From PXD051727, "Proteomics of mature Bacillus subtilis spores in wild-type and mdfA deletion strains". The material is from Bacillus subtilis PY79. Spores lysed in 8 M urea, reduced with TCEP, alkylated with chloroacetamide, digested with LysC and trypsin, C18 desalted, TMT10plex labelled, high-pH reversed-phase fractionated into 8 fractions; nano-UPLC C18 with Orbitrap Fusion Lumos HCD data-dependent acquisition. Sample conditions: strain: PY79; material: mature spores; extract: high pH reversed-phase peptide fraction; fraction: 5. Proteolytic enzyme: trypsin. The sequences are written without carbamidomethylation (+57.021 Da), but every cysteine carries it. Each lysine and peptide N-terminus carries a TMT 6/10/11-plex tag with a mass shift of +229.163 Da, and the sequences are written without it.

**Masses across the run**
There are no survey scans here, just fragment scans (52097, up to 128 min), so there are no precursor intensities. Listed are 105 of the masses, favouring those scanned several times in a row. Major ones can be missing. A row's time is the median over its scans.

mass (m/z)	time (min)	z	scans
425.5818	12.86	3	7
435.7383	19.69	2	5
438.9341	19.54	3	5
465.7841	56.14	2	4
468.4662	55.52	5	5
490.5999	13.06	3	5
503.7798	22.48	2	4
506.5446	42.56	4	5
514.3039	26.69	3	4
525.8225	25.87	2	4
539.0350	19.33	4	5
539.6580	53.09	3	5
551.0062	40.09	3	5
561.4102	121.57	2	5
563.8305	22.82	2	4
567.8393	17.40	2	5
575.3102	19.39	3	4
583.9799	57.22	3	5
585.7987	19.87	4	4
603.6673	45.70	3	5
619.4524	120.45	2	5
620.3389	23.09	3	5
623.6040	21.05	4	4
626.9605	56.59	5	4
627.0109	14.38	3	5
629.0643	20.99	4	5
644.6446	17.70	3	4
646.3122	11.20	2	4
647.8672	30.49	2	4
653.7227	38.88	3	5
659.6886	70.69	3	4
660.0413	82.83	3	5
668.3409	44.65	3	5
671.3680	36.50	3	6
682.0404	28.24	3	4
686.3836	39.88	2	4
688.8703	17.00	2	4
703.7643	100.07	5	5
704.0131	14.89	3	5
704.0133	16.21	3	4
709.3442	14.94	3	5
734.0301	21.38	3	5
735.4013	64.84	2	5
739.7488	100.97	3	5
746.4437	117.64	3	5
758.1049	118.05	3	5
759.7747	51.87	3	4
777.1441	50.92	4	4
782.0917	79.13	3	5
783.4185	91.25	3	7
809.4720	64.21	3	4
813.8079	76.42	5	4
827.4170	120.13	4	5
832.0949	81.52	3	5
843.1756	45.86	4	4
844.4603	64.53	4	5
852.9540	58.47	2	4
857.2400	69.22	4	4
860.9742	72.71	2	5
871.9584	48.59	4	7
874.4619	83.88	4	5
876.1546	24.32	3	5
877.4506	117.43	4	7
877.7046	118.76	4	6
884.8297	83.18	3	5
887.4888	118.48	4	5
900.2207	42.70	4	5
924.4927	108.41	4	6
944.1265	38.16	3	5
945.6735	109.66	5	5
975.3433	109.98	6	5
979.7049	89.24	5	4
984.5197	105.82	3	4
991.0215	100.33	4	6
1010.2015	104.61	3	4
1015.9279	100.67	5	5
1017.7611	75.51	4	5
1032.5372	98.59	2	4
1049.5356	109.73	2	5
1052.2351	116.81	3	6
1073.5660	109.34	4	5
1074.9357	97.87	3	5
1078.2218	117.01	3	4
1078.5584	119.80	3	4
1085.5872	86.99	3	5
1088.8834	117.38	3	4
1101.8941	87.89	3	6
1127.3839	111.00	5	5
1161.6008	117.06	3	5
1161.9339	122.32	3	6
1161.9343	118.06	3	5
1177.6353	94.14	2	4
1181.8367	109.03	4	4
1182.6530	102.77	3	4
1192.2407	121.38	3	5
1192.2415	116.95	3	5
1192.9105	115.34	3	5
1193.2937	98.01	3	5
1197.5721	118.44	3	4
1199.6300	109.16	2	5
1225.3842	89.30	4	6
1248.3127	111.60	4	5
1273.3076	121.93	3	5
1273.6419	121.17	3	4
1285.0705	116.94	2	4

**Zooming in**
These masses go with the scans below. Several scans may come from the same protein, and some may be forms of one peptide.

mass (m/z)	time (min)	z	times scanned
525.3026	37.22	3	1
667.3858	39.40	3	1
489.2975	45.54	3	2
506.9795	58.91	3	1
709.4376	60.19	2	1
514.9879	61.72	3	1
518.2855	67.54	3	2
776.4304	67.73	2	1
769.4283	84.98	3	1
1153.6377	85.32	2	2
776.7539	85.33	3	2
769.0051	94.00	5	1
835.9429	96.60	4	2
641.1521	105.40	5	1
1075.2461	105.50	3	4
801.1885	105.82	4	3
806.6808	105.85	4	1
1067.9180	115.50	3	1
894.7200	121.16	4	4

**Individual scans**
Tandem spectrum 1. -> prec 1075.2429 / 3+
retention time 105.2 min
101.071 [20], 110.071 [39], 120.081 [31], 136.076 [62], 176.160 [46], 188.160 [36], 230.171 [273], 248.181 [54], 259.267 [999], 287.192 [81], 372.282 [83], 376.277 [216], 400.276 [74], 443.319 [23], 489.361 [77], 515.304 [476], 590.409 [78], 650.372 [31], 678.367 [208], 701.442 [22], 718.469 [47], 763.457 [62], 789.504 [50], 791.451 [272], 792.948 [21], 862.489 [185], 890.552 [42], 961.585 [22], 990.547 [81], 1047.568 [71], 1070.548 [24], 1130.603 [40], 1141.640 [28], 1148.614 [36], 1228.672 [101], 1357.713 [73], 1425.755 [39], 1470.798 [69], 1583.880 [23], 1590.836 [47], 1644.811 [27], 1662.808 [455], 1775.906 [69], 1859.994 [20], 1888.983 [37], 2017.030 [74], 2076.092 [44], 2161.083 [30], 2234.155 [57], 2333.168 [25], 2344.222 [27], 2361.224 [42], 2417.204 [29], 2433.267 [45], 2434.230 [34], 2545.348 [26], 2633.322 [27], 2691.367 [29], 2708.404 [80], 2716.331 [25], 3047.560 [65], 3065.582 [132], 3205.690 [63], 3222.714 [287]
Possible peptides: none found

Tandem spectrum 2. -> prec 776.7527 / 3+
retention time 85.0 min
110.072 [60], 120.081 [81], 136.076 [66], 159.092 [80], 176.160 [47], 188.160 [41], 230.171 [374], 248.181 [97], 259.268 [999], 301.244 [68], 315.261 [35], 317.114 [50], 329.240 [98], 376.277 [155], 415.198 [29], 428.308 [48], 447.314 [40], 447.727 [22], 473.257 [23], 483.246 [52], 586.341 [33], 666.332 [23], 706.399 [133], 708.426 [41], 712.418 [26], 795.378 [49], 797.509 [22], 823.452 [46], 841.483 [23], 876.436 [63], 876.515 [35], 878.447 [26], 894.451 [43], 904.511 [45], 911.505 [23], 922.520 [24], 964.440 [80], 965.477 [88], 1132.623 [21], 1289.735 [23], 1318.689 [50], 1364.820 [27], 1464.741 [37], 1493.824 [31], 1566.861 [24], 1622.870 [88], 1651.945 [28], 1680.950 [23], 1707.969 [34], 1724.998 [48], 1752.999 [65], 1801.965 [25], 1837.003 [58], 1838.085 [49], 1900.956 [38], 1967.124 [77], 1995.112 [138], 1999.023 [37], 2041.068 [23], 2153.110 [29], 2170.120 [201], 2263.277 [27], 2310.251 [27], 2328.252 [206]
Possible peptides: no confident match

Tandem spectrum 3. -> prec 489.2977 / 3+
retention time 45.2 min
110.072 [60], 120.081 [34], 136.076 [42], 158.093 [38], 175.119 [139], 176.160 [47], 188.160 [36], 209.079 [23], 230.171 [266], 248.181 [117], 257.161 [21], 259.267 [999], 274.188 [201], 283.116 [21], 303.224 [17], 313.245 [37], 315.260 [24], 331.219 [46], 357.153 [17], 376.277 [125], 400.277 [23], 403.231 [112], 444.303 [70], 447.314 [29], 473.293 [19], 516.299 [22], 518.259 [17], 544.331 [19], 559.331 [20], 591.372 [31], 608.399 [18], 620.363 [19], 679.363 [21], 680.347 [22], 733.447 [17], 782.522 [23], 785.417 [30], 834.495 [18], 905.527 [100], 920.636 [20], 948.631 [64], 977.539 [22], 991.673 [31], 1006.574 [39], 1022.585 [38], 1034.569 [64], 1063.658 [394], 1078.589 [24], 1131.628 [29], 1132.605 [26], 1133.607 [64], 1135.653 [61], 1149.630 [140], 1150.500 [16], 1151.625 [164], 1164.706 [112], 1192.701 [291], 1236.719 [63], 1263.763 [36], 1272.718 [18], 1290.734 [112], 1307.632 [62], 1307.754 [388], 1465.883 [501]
Possible peptides:
* TLFKDEVR | 99%
Source protein: GMP synthase [glutamine-hydrolyzing] (guaA, P29727)
Peak identities: 175.119 [y1]; 274.188 [y2]; 403.231 [y3]; 518.259 [y4]; 1022.585 [y6]; 331.219 [b1]; 444.303 [b2]; 591.372 [b3]; 948.631 [b4]; 1063.658 [b5]; 1192.701 [b6]; 158.093 [y1-NH3]; 257.161 [y2-NH3]; 559.331 [y7-H2O++]; 303.224 [a1]; 920.636 [a4]; 1164.706 [a6]; 733.447 [precursor++]; 1465.883 [precursor]; 620.363 [int(FKD)]; 120.081 [F immonium]; 230.171 [whole tag]

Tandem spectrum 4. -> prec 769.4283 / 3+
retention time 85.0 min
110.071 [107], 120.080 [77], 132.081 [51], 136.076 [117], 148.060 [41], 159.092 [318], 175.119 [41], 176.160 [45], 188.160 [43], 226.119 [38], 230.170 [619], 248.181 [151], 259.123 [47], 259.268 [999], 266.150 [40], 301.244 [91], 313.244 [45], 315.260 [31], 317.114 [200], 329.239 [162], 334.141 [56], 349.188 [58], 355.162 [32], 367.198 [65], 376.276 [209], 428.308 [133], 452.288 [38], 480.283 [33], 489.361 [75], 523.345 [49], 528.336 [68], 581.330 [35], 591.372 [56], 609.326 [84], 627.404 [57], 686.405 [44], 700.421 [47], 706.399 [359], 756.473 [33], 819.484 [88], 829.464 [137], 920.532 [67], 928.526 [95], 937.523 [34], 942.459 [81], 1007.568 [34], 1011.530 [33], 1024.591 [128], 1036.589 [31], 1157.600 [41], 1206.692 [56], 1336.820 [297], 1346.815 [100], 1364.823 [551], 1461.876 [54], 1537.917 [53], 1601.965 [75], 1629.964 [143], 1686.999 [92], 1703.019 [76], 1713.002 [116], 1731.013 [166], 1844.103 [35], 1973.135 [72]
Possible peptides:
* VVYDITSKPPATIEWE | 99%
Source protein: GMP synthase [glutamine-hydrolyzing] (guaA, P29727)
Peak identities: 148.060 [y1]; 334.141 [y2]; 942.459 [y8]; 329.239 [b1]; 428.308 [b2]; 591.372 [b3]; 706.399 [b4]; 819.484 [b5]; 920.532 [b6]; 1007.568 [b7]; 1364.823 [b8]; 1461.876 [b9]; 1629.964 [b11]; 1731.013 [b12]; 1844.103 [b13]; 1973.135 [b14]; 1346.815 [b8-H2O]; 1713.002 [b12-H2O]; 301.244 [a1]; 1336.820 [a8]; 1601.965 [a11]; 1703.019 [a12]; 266.150 [int(PPA)]; 367.198 [int(PPAT)]; 480.283 [int(PPATI)]; 609.326 [int(PPATIE)]; 136.076 [Y immonium]; 159.092 [W immonium]; 230.170 [whole tag]

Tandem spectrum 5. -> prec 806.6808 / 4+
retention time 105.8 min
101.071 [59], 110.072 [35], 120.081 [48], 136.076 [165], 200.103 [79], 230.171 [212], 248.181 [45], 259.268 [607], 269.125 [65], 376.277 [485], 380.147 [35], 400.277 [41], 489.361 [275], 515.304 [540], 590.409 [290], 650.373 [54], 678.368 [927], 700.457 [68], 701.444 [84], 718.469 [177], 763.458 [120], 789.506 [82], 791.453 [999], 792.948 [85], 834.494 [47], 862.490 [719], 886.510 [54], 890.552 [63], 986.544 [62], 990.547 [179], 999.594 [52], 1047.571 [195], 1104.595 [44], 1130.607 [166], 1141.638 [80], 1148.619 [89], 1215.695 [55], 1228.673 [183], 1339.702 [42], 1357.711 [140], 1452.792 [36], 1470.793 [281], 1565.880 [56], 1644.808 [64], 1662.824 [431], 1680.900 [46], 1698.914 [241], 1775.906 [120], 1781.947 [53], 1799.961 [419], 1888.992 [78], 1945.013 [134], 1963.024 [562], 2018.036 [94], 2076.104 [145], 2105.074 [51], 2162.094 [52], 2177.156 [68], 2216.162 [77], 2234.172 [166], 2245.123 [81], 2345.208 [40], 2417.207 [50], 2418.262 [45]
Possible peptides:
* GIDYLAQGTLYTDIIESGTATAQTIK, carrying a sodium ion in place of a proton (+21.982 Da) at an undetermined site | 90%
Source protein: GMP synthase [glutamine-hydrolyzing] (guaA, P29727)
Peak identities: 376.277 [y1]; 489.361 [y2]; 590.409 [y3]; 718.469 [y4]; 789.506 [y5]; 890.552 [y6]; 1698.914 [y14]; 1799.961 [y15]; 1963.024 [y16]; 2076.104 [y17]; 2177.156 [y18]; 2234.172 [y19]; 400.277 [b2]; 515.304 [b3]; 678.368 [b4]; 791.453 [b5]; 862.490 [b6]; 990.547 [b7]; 1047.571 [b8]; 1148.619 [b9]; 1662.824 [b13]; 1775.906 [b14]; 1888.992 [b15]; 2018.036 [b16]; 2105.074 [b17]; 2162.094 [b18]; 700.457 [y4-H2O]; 701.444 [y4-NH3]; 1680.900 [y14-H2O]; 1781.947 [y15-H2O]; 1945.013 [y16-H2O]; 2216.162 [y19-H2O]; 2345.208 [y20-NH3]; 1130.607 [b9-H2O]; 1644.808 [b13-H2O]; 2245.123 [b19-H2O]; 2417.207 [b21-H2O]; 650.373 [a4]; 763.458 [a5]; 834.494 [a6]; 200.103 [int(AQ)]; 101.071 [Q immonium]; 136.076 [Y immonium]; 230.171 [whole tag]

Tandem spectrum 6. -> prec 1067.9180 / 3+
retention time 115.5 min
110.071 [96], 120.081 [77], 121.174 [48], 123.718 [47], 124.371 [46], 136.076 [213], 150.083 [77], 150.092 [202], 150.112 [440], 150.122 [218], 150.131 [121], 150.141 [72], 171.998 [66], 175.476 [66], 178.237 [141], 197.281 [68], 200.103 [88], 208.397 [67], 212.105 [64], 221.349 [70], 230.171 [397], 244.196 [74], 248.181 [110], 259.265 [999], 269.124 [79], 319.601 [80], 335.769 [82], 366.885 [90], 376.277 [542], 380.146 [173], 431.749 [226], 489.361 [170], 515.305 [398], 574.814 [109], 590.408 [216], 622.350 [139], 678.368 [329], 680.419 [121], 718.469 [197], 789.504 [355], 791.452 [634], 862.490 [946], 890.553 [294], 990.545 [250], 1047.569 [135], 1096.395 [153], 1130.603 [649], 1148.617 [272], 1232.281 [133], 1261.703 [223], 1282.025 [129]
Compared with scan 5, the neutral mass is about 21.96 Da lighter. Shared peaks include that scan's b8, b9, y1, y2, y3, y4, y5 and y6.
Possible peptides:
* GIDYLAQGTLYTDIIESGTATAQTIK | 99%
Source protein: GMP synthase [glutamine-hydrolyzing] (guaA, P29727)
Peak identities: 376.277 [y1]; 489.361 [y2]; 590.408 [y3]; 718.469 [y4]; 789.504 [y5]; 890.553 [y6]; 515.305 [b3]; 678.368 [b4]; 791.452 [b5]; 862.490 [b6]; 990.545 [b7]; 1047.569 [b8]; 1148.617 [b9]; 1261.703 [b10]; 1130.603 [b9-H2O]; 200.103 [int(AQ)]; 380.146 [int(YTD)]; 136.076 [Y immonium]; 230.171 [whole tag]

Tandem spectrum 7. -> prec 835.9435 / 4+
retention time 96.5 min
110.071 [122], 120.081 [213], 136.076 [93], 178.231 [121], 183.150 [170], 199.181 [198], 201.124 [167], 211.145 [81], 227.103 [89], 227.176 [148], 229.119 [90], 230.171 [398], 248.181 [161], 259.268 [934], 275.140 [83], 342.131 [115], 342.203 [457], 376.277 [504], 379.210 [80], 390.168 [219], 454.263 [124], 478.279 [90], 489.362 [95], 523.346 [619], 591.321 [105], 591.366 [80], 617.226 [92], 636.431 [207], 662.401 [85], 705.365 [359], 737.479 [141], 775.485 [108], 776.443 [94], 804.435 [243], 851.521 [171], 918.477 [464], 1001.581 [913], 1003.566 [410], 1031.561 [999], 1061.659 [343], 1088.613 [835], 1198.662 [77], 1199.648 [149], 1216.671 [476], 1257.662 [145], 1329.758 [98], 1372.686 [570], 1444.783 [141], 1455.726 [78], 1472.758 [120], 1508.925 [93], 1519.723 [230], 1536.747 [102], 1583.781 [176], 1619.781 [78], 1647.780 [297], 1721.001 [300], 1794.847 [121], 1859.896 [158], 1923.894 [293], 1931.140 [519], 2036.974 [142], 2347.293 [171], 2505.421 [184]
Possible peptides:
* SHHNVGGLPEDM(ox)QFELIEPLNTLFK via the M+1 peak | 99%
Source protein: GMP synthase [glutamine-hydrolyzing] (guaA, P29727)
Peak identities: 376.277 [y1]; 523.346 [y2]; 636.431 [y3]; 737.479 [y4]; 851.521 [y5]; 1061.659 [y7]; 454.263 [b2]; 591.321 [b3]; 705.365 [b4]; 804.435 [b5]; 918.477 [b7]; 1031.561 [b8]; 1257.662 [b10]; 1372.686 [b11]; 1519.723 [b12]; 1647.780 [b13]; 1794.847 [b14]; 1923.894 [b15]; 2036.974 [b16]; 1455.726 [b12-CH4SO]; 1583.781 [b13-CH4SO]; 1859.896 [b15-CH4SO]; 776.443 [a5]; 1003.566 [a8]; 1619.781 [a13]; 183.150 [int(LP-CO)]; 199.181 [int(LI-CO)]; 211.145 [int(LP)]; 227.103 [int(PE)]; 227.176 [int(LI)]; 342.131 [int(PED)]; 617.226 [int(PEDM(ox)Q)]; 110.071 [H immonium]; 120.081 [F immonium]; 230.171 [whole tag]

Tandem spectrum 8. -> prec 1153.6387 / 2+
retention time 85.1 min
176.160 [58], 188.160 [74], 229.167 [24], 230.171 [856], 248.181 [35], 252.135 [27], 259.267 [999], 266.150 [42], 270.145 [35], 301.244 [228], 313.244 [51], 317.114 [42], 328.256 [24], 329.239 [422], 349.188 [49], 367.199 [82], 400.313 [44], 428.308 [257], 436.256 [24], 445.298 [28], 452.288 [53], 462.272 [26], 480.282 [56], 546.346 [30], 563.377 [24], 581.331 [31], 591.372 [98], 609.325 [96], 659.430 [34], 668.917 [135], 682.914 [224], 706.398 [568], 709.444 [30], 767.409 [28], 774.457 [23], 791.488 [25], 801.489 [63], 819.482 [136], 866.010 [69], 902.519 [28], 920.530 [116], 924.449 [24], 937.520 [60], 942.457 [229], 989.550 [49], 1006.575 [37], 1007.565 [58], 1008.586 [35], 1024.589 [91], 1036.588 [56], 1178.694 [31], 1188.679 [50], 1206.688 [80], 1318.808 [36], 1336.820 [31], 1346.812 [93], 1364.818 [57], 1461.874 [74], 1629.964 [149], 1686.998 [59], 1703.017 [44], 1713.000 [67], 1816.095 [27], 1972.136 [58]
Same neutral mass as scan 4, at another charge and at about the same time. Shared peaks include that scan's b4, b5, b6, b7, b8, b9, b11 and y8.
Possible peptides:
* VVYDITSKPPATIEWE | 99%
Source protein: GMP synthase [glutamine-hydrolyzing] (guaA, P29727)
Peak identities: 942.457 [y8]; 329.239 [b1]; 428.308 [b2]; 591.372 [b3]; 706.398 [b4]; 819.482 [b5]; 920.530 [b6]; 1007.565 [b7]; 1364.818 [b8]; 682.914 [b8++]; 1461.874 [b9]; 1629.964 [b11]; 866.010 [b12++]; 924.449 [y8-H2O]; 902.519 [b6-H2O]; 989.550 [b7-H2O]; 1346.812 [b8-H2O]; 1713.000 [b12-H2O]; 301.244 [a1]; 400.313 [a2]; 563.377 [a3]; 791.488 [a5]; 1336.820 [a8]; 252.135 [int(PAT-H2O)]; 266.150 [int(PPA)]; 270.145 [int(PAT)]; 367.199 [int(PPAT)]; 445.298 [int(SK)]; 480.282 [int(PPATI)]; 546.346 [int(TSK)]; 609.325 [int(PPATIE)]; 659.430 [int(ITSK)]; 230.171 [whole tag]

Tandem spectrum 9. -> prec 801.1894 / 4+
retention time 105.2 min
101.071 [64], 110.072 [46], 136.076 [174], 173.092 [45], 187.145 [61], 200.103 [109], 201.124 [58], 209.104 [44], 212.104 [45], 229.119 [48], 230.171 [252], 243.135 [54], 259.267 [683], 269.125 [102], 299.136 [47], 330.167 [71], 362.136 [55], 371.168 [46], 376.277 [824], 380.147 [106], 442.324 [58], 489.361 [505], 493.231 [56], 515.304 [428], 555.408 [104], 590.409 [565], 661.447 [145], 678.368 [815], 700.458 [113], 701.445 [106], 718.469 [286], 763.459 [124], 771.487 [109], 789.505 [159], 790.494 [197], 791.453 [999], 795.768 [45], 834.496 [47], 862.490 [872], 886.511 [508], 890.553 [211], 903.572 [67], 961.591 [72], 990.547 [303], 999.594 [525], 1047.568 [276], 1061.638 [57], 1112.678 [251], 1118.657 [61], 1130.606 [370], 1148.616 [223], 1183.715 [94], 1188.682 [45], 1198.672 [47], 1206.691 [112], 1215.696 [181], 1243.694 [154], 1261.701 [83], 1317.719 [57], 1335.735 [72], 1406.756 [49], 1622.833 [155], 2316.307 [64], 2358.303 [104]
The same neutral mass as scan 6, in a different charge state, but 10 min earlier. The peaks in common include that scan's b9, b10, y1, y2, y3, y4, y5 and y6.
Possible peptides:
* GIDYLAQGTLYTDIIESGTATAQTIK | 99%
Source protein: GMP synthase [glutamine-hydrolyzing] (guaA, P29727)
Peak identities: 376.277 [y1]; 489.361 [y2]; 590.409 [y3]; 718.469 [y4]; 789.505 [y5]; 890.553 [y6]; 961.591 [y7]; 1206.691 [y10]; 1335.735 [y11]; 515.304 [b3]; 678.368 [b4]; 791.453 [b5]; 862.490 [b6]; 990.547 [b7]; 1047.568 [b8]; 1148.616 [b9]; 1261.701 [b10]; 700.458 [y4-H2O]; 701.445 [y4-NH3]; 771.487 [y5-H2O]; 1188.682 [y10-H2O]; 1317.719 [y11-H2O]; 1130.606 [b9-H2O]; 1243.694 [b10-H2O]; 1406.756 [b11-H2O]; 1622.833 [b13-H2O]; 763.459 [a5]; 834.496 [a6]; 173.092 [int(TA)]; 200.103 [int(AQ)]; 201.124 [int(ID-CO)]; 229.119 [int(ID)]; 243.135 [int(IE)]; 330.167 [int(TDI)]; 362.136 [int(YTD-H2O)]; 380.147 [int(YTD)]; 493.231 [int(LYTD)]; 101.071 [Q immonium]; 136.076 [Y immonium]; 230.171 [whole tag]

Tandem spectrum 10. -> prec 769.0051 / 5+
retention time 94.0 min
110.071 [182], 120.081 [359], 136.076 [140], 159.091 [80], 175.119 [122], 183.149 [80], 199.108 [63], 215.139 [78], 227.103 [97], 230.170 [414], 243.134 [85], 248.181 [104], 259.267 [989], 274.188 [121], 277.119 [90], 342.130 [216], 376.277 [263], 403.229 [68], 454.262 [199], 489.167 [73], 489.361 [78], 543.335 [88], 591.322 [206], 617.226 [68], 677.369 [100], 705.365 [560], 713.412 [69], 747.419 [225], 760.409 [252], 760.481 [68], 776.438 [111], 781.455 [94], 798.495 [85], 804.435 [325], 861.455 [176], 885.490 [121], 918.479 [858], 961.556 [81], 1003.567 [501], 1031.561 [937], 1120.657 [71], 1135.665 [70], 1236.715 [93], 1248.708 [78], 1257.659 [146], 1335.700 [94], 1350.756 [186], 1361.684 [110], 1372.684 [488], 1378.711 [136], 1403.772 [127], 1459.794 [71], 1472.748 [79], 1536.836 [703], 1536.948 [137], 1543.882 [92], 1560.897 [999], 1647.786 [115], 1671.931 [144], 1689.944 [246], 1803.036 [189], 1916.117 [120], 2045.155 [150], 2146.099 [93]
Possible peptides:
* SHHNVGGLPEDM(ox)QFELIEPLNTLFKDEVR via the M+2 peak | 99%
Source protein: GMP synthase [glutamine-hydrolyzing] (guaA, P29727)
Peak identities: 175.119 [y1]; 274.188 [y2]; 403.229 [y3]; 1135.665 [y7]; 1236.715 [y8]; 1350.756 [y9]; 1560.897 [y11]; 1689.944 [y12]; 1803.036 [y13]; 1916.117 [y14]; 2045.155 [y15]; 454.262 [b2]; 591.322 [b3]; 705.365 [b4]; 804.435 [b5]; 861.455 [b6]; 918.479 [b7]; 1031.561 [b8]; 1257.659 [b10]; 1372.684 [b11]; 1647.786 [b13]; 1543.882 [y11-NH3]; 1671.931 [y12-H2O]; 677.369 [a4]; 776.438 [a5]; 1003.567 [a8]; 199.108 [int(PE-CO)]; 215.139 [int(TL)]; 227.103 [int(PE)]; 243.134 [int(EL)]; 277.119 [int(FE)]; 342.130 [int(PED)]; 489.167 [int(PEDM(ox))]; 617.226 [int(PEDM(ox)Q)]; 110.071 [H immonium]; 120.081 [F immonium]; 230.170 [whole tag]

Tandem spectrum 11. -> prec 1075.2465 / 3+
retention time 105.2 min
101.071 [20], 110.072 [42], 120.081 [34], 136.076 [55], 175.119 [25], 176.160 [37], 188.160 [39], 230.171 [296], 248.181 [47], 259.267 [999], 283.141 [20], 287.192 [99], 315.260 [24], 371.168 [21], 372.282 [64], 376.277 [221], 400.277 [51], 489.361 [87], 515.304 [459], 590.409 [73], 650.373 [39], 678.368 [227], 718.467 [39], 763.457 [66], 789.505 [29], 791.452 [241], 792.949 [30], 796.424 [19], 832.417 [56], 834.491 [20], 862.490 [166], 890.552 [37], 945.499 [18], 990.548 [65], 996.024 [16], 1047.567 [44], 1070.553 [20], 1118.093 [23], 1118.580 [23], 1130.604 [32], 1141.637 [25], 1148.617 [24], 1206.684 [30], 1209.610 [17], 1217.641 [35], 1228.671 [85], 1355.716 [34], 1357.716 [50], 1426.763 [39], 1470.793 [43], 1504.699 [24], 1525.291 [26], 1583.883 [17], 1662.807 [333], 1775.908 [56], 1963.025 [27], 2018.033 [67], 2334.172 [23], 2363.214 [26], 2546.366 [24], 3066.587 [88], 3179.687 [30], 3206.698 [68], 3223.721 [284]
The same neutral mass as scan 5, in a different charge state. A modification may sit on another residue here, which would move the fragments between the two sites. Shared peaks include that scan's b16, y1, y2, y3, y4, y5, y6 and y16.
Possible peptides:
* GIDYLAQGTLYTDIIESGTATAQTIK with a sodium ion in place of a proton (+21.982 Da); the site is not settled | 90%
Source protein: GMP synthase [glutamine-hydrolyzing] (guaA, P29727)
Peak identities: 376.277 [y1]; 489.361 [y2]; 590.409 [y3]; 718.467 [y4]; 789.505 [y5]; 890.552 [y6]; 1206.684 [y10]; 1357.716 [y11]; 1470.793 [y12]; 1583.883 [y13]; 1963.025 [y16]; 2546.366 [y22]; 287.192 [b1]; 400.277 [b2]; 515.304 [b3]; 678.368 [b4]; 791.452 [b5]; 862.490 [b6]; 990.548 [b7]; 1047.567 [b8]; 1148.617 [b9]; 2018.033 [b16]; 2334.172 [b20]; 1130.604 [b9-H2O]; 372.282 [a2]; 650.373 [a4]; 763.457 [a5]; 834.491 [a6]; 3223.721 [precursor]; 101.071 [Q immonium]; 136.076 [Y immonium]; 230.171 [whole tag]

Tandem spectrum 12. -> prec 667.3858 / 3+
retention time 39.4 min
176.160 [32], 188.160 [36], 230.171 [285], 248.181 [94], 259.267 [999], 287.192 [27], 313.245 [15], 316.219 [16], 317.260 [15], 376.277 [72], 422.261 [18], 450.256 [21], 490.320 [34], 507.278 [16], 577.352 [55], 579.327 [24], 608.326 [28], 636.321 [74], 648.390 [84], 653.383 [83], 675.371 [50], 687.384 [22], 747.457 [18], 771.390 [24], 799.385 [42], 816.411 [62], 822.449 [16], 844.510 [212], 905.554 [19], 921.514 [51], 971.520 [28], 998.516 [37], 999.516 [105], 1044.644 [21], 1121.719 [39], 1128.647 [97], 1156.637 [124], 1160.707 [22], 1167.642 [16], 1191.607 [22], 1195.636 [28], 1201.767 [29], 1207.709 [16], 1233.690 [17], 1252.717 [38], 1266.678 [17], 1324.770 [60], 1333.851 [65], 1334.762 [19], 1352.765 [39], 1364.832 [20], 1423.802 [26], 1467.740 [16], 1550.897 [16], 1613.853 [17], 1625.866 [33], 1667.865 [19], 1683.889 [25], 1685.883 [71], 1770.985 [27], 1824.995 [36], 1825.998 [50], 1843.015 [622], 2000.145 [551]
Possible peptides:
* GYGEYKPVASNK | 99%
Source protein: Motility protein B (motB, P28612)
Peak identities: 376.277 [y1]; 490.320 [y2]; 577.352 [y3]; 648.390 [y4]; 747.457 [y5]; 844.510 [y6]; 1201.767 [y7]; 1364.832 [y8]; 1550.897 [y10]; 287.192 [b1]; 450.256 [b2]; 507.278 [b3]; 636.321 [b4]; 799.385 [b5]; 1156.637 [b6]; 1352.765 [b8]; 1423.802 [b9]; 1334.762 [b8-H2O]; 422.261 [a2]; 608.326 [a4]; 771.390 [a5]; 1128.647 [a6]; 1324.770 [a8]; 2000.145 [precursor]; 230.171 [whole tag]

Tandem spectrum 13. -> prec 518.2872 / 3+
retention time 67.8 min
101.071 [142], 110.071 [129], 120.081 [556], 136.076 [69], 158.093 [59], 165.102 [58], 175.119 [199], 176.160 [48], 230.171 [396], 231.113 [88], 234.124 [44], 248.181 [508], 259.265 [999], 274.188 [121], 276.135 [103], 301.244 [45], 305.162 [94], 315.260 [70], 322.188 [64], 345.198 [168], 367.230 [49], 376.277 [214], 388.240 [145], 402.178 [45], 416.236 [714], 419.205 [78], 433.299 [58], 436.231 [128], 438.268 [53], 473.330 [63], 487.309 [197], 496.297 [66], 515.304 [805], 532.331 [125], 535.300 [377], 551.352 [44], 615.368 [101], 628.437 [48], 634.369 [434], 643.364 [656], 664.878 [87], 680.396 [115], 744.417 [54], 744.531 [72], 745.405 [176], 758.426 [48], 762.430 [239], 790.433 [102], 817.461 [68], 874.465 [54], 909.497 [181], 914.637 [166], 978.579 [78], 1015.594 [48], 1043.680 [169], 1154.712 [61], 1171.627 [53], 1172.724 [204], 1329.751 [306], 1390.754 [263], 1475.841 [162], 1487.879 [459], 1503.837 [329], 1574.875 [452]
Possible peptides:
* DAVQFQVVNFR via the M+1 peak | 99%
Source protein: tRNA (guanine-N(1)-)-methyltransferase (trmD, O31741)
Peak identities: 175.119 [y1]; 322.188 [y2]; 436.231 [y3]; 535.300 [y4]; 634.369 [y5]; 762.430 [y6]; 909.497 [y7]; 345.198 [b1]; 416.236 [b2]; 515.304 [b3]; 643.364 [b4]; 790.433 [b5]; 158.093 [y1-NH3]; 305.162 [y2-NH3]; 419.205 [y3-NH3]; 745.405 [y6-NH3]; 388.240 [a2]; 487.309 [a3]; 615.368 [a4]; 276.135 [int(QF)]; 101.071 [Q immonium]; 120.081 [F immonium]; 230.171 [whole tag]

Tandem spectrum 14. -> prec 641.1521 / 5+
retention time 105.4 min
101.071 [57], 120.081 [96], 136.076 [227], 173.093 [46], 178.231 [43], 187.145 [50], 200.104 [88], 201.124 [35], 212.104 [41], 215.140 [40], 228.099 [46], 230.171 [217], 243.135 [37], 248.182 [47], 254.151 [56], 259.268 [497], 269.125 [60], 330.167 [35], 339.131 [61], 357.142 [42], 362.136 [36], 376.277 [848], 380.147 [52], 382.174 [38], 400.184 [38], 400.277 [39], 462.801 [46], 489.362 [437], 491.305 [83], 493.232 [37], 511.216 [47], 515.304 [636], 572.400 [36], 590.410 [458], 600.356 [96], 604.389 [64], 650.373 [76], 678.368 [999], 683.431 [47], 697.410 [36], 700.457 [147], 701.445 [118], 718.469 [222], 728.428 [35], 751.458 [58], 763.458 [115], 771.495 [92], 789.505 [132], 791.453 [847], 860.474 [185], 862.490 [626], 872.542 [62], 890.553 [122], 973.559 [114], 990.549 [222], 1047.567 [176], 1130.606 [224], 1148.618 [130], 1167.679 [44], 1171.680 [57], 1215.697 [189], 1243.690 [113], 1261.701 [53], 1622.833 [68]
Same neutral mass as scan 9, in a different charge state and at about the same time. The peaks in common include that scan's b9, b10, y1, y2, y3, y4, y5 and y6.
Possible peptides:
* GIDYLAQGTLYTDIIESGTATAQTIK | 99%
Source protein: GMP synthase [glutamine-hydrolyzing] (guaA, P29727)
Peak identities: 376.277 [y1]; 489.362 [y2]; 590.410 [y3]; 718.469 [y4]; 789.505 [y5]; 890.553 [y6]; 400.277 [b2]; 515.304 [b3]; 678.368 [b4]; 791.453 [b5]; 862.490 [b6]; 990.549 [b7]; 1047.567 [b8]; 1148.618 [b9]; 1261.701 [b10]; 572.400 [y3-H2O]; 700.457 [y4-H2O]; 701.445 [y4-NH3]; 771.495 [y5-H2O]; 872.542 [y6-H2O]; 1130.606 [b9-H2O]; 1243.690 [b10-H2O]; 1622.833 [b13-H2O]; 650.373 [a4]; 763.458 [a5]; 173.093 [int(TA)]; 187.145 [int(TL-CO)]; 200.104 [int(AQ)]; 215.140 [int(TL)]; 243.135 [int(IE)]; 330.167 [int(TDI)]; 362.136 [int(YTD-H2O)]; 380.147 [int(YTD)]; 493.232 [int(LYTD)]; 101.071 [Q immonium]; 136.076 [Y immonium]; 230.171 [whole tag]

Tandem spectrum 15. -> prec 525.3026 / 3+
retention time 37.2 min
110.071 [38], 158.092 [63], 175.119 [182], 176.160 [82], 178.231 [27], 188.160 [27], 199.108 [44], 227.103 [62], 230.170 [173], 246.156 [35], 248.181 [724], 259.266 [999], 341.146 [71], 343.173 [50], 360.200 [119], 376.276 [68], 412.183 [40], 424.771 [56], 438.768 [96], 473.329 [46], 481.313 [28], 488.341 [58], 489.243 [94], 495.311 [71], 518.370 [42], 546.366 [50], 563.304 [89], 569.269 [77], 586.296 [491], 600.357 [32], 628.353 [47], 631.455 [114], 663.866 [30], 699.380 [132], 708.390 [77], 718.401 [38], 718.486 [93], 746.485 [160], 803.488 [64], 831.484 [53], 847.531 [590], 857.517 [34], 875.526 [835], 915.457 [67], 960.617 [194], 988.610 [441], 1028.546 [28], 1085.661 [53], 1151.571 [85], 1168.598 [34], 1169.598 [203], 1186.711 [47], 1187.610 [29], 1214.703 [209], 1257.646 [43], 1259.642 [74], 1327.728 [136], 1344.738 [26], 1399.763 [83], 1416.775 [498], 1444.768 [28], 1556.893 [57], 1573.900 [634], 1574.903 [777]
Possible peptides: no confident match

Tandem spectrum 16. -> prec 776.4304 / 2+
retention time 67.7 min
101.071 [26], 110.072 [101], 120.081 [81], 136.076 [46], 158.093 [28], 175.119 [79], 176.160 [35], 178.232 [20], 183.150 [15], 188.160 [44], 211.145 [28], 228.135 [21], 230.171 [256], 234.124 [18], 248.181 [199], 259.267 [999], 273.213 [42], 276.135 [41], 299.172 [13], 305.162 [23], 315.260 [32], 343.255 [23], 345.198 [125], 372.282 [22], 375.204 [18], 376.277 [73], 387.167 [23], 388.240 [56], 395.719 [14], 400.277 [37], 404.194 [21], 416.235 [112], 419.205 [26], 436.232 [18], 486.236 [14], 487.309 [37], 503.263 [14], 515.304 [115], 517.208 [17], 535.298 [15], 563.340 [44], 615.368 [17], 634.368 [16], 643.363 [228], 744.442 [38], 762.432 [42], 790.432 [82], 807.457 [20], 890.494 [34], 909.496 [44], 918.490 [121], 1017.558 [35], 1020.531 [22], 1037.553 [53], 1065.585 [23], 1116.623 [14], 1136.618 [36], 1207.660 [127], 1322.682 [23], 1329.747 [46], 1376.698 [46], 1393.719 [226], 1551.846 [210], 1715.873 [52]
Possible peptides:
* DAVQFQVVNFR | 99%
Source protein: tRNA (guanine-N(1)-)-methyltransferase (trmD, O31741)
Peak identities: 175.119 [y1]; 436.232 [y3]; 535.298 [y4]; 634.368 [y5]; 762.432 [y6]; 909.496 [y7]; 1037.553 [y8]; 1136.618 [y9]; 1207.660 [y10]; 345.198 [b1]; 416.235 [b2]; 515.304 [b3]; 643.363 [b4]; 790.432 [b5]; 918.490 [b6]; 1017.558 [b7]; 1116.623 [b8]; 158.093 [y1-NH3]; 305.162 [y2-NH3]; 419.205 [y3-NH3]; 1020.531 [y8-NH3]; 388.240 [a2]; 487.309 [a3]; 615.368 [a4]; 890.494 [a6]; 1551.846 [precursor]; 299.172 [int(AVQ)]; 375.204 [int(VQF)]; 404.194 [int(QFQ)]; 503.263 [int(VQFQ)]; 101.071 [Q immonium]; 120.081 [F immonium]; 230.171 [whole tag]

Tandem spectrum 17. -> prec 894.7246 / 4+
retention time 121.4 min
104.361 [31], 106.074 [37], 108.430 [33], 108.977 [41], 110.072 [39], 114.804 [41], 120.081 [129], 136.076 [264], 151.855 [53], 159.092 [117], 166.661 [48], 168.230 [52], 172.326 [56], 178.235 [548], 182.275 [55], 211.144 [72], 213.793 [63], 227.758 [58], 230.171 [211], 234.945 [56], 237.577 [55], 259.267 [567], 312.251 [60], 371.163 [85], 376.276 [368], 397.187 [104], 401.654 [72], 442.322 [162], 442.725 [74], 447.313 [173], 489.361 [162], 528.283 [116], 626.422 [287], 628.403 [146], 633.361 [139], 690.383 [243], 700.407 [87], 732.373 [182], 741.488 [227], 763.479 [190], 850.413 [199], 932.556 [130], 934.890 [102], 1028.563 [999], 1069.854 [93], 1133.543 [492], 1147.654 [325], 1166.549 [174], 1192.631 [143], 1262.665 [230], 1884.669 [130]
Possible peptides: unknown

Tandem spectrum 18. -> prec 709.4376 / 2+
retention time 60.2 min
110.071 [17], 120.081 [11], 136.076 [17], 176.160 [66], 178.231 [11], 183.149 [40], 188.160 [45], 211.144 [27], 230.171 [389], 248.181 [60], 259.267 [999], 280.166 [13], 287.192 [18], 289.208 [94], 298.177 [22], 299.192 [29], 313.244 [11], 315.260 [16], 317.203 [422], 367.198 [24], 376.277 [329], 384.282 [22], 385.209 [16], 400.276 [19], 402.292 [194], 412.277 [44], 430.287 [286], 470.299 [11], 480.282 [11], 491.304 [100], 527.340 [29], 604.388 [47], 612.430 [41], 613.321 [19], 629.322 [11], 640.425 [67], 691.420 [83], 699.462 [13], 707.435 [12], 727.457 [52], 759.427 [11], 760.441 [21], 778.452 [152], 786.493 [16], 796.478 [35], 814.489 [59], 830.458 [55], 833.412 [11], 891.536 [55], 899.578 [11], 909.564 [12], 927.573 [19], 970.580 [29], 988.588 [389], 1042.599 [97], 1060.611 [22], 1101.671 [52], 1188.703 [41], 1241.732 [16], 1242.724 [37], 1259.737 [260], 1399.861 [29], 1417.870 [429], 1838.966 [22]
Possible peptides:
* SLPLSSIDK | 99%
Source protein: ATP phosphoribosyltransferase regulatory subunit (hisZ, O34459)
Peak identities: 376.277 [y1]; 491.304 [y2]; 604.388 [y3]; 691.420 [y4]; 778.452 [y5]; 891.536 [y6]; 988.588 [y7]; 1101.671 [y8]; 317.203 [b1]; 430.287 [b2]; 527.340 [b3]; 640.425 [b4]; 727.457 [b5]; 814.489 [b6]; 927.573 [b7]; 1042.599 [b8]; 760.441 [y5-H2O]; 970.580 [y7-H2O]; 412.277 [b2-H2O]; 796.478 [b6-H2O]; 909.564 [b7-H2O]; 289.208 [a1]; 402.292 [a2]; 612.430 [a4]; 699.462 [a5]; 786.493 [a6]; 899.578 [a7]; 1417.870 [precursor]; 183.149 [int(LP-CO)]; 211.144 [int(LP)]; 280.166 [int(PLS-H2O)]; 298.177 [int(PLS)]; 385.209 [int(PLSS)]; 613.321 [int(PLSSID)]; 230.171 [whole tag]

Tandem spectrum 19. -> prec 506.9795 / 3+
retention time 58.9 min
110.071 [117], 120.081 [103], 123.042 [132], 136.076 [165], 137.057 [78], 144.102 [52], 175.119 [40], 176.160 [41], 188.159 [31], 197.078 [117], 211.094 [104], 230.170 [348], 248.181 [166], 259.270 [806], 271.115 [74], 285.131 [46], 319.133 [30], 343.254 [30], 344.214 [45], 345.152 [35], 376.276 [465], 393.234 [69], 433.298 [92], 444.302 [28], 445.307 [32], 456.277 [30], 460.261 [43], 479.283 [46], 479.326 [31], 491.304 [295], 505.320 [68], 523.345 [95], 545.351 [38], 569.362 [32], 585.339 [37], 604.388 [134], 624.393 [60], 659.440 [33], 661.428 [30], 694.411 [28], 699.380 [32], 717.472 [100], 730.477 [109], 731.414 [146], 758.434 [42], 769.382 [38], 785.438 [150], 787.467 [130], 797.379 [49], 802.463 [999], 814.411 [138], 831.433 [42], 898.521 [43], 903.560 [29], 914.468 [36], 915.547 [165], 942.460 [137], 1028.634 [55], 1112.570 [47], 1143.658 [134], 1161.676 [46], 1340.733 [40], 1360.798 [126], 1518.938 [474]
Possible peptides:
* RSLTDLIDK | 98%
Source protein: ATP phosphoribosyltransferase regulatory subunit (hisZ, O34459)
Peak identities: 376.276 [y1]; 491.304 [y2]; 604.388 [y3]; 717.472 [y4]; 802.463 [b5]; 915.547 [b6]; 1028.634 [b7]; 1143.658 [b8]; 456.277 [b2-NH3]; 569.362 [b3-NH3]; 785.438 [b5-NH3]; 898.521 [b6-NH3]; 445.307 [a2]; 230.170 [whole tag]

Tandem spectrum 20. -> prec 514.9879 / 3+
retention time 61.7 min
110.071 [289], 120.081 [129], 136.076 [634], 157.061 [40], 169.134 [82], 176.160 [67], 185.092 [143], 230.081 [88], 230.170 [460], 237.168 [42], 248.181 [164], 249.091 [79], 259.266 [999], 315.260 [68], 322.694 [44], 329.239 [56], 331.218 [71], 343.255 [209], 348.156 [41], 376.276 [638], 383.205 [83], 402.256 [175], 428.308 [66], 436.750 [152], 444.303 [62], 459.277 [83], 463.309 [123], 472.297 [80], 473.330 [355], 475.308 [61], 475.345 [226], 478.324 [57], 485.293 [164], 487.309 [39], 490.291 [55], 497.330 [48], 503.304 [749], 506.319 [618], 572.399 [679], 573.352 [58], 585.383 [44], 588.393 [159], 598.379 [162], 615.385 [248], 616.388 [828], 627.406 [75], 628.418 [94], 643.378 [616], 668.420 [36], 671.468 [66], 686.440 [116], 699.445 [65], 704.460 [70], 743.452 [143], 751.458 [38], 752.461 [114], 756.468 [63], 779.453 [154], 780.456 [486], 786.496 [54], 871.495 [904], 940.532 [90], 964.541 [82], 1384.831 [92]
Possible peptides: unassigned

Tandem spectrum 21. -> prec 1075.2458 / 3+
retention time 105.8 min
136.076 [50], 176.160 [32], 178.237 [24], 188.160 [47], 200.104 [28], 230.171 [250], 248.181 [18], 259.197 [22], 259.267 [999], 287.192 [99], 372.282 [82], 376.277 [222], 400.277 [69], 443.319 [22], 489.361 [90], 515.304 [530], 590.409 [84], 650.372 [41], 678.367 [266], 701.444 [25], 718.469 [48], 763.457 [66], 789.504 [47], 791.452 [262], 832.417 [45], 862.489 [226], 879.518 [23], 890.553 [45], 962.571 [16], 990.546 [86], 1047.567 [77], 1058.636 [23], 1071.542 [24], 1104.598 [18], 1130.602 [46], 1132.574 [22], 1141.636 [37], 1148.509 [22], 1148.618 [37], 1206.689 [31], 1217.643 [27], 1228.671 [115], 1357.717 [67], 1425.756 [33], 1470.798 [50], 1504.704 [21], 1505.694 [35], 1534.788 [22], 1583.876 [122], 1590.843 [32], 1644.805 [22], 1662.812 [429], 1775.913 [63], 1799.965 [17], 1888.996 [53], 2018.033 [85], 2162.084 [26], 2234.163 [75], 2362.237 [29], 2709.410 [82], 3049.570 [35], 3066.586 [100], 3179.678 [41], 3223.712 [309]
Same precursor as scan 11. A modification may sit on another residue here, which would move the fragments between the two sites. Shared peaks include that scan's b16, y1, y2, y3, y4, y5, y6 and y10.
Possible peptides:
* GIDYLAQGTLYTDIIESGTATAQTIK, carrying a sodium ion in place of a proton (+21.982 Da) at an undetermined site | 90%
Source protein: GMP synthase [glutamine-hydrolyzing] (guaA, P29727)
Peak identities: 376.277 [y1]; 489.361 [y2]; 590.409 [y3]; 718.469 [y4]; 789.504 [y5]; 890.553 [y6]; 1206.689 [y10]; 1799.965 [y15]; 2234.163 [y19]; 2362.237 [y20]; 2709.410 [y23]; 287.192 [b1]; 400.277 [b2]; 515.304 [b3]; 678.367 [b4]; 791.452 [b5]; 862.489 [b6]; 990.546 [b7]; 1047.567 [b8]; 1148.618 [b9]; 1662.812 [b13]; 1775.913 [b14]; 1888.996 [b15]; 2018.033 [b16]; 2162.084 [b18]; 701.444 [y4-NH3]; 1130.602 [b9-H2O]; 1644.805 [b13-H2O]; 259.197 [a1]; 372.282 [a2]; 650.372 [a4]; 763.457 [a5]; 3223.712 [precursor]; 200.104 [int(AQ)]; 136.076 [Y immonium]; 230.171 [whole tag]

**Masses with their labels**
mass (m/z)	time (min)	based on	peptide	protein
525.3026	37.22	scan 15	unassigned	-
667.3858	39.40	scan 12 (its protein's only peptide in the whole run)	GYGEYKPVASNK	motB (rests on one peptide)
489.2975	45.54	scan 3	TLFKDEVR	guaA
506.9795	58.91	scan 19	RSLTDLIDK	hisZ
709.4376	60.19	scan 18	SLPLSSIDK	hisZ
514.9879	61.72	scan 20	unassigned	-
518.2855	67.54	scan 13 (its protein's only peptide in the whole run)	DAVQFQVVNFR via the M+1 peak	trmD (rests on one peptide)
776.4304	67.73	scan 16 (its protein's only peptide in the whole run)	DAVQFQVVNFR	trmD (rests on one peptide)
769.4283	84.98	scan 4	VVYDITSKPPATIEWE	guaA
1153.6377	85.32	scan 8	VVYDITSKPPATIEWE	guaA
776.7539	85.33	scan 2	unassigned	-
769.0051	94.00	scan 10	SHHNVGGLPEDM(ox)QFELIEPLNTLFKDEVR via the M+2 peak	guaA
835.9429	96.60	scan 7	SHHNVGGLPEDM(ox)QFELIEPLNTLFK via the M+1 peak	guaA
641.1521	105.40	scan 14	GIDYLAQGTLYTDIIESGTATAQTIK	guaA
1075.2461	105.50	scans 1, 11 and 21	GIDYLAQGTLYTDIIESGTATAQTIK with a sodium ion in place of a proton (+21.982 Da); the site is not settled	guaA
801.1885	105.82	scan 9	GIDYLAQGTLYTDIIESGTATAQTIK	guaA
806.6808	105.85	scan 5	GIDYLAQGTLYTDIIESGTATAQTIK with a sodium ion in place of a proton (+21.982 Da) (unlocalised)	guaA
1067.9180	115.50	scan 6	GIDYLAQGTLYTDIIESGTATAQTIK	guaA
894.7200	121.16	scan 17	unassigned	-

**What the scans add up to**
- Scans 3, 4, 5, 6, 7, 8, 9, 10, 11, 14 and 21: 5 peptides of GMP synthase [glutamine-hydrolyzing] (guaA, P29727). These scans cover residues 319-373 and 498-513 of its 513 residues.
- Scans 18 and 19: 2 peptides of ATP phosphoribosyltransferase regulatory subunit (hisZ, O34459). These scans cover residues 26-34 and 200-208 of its 391 residues.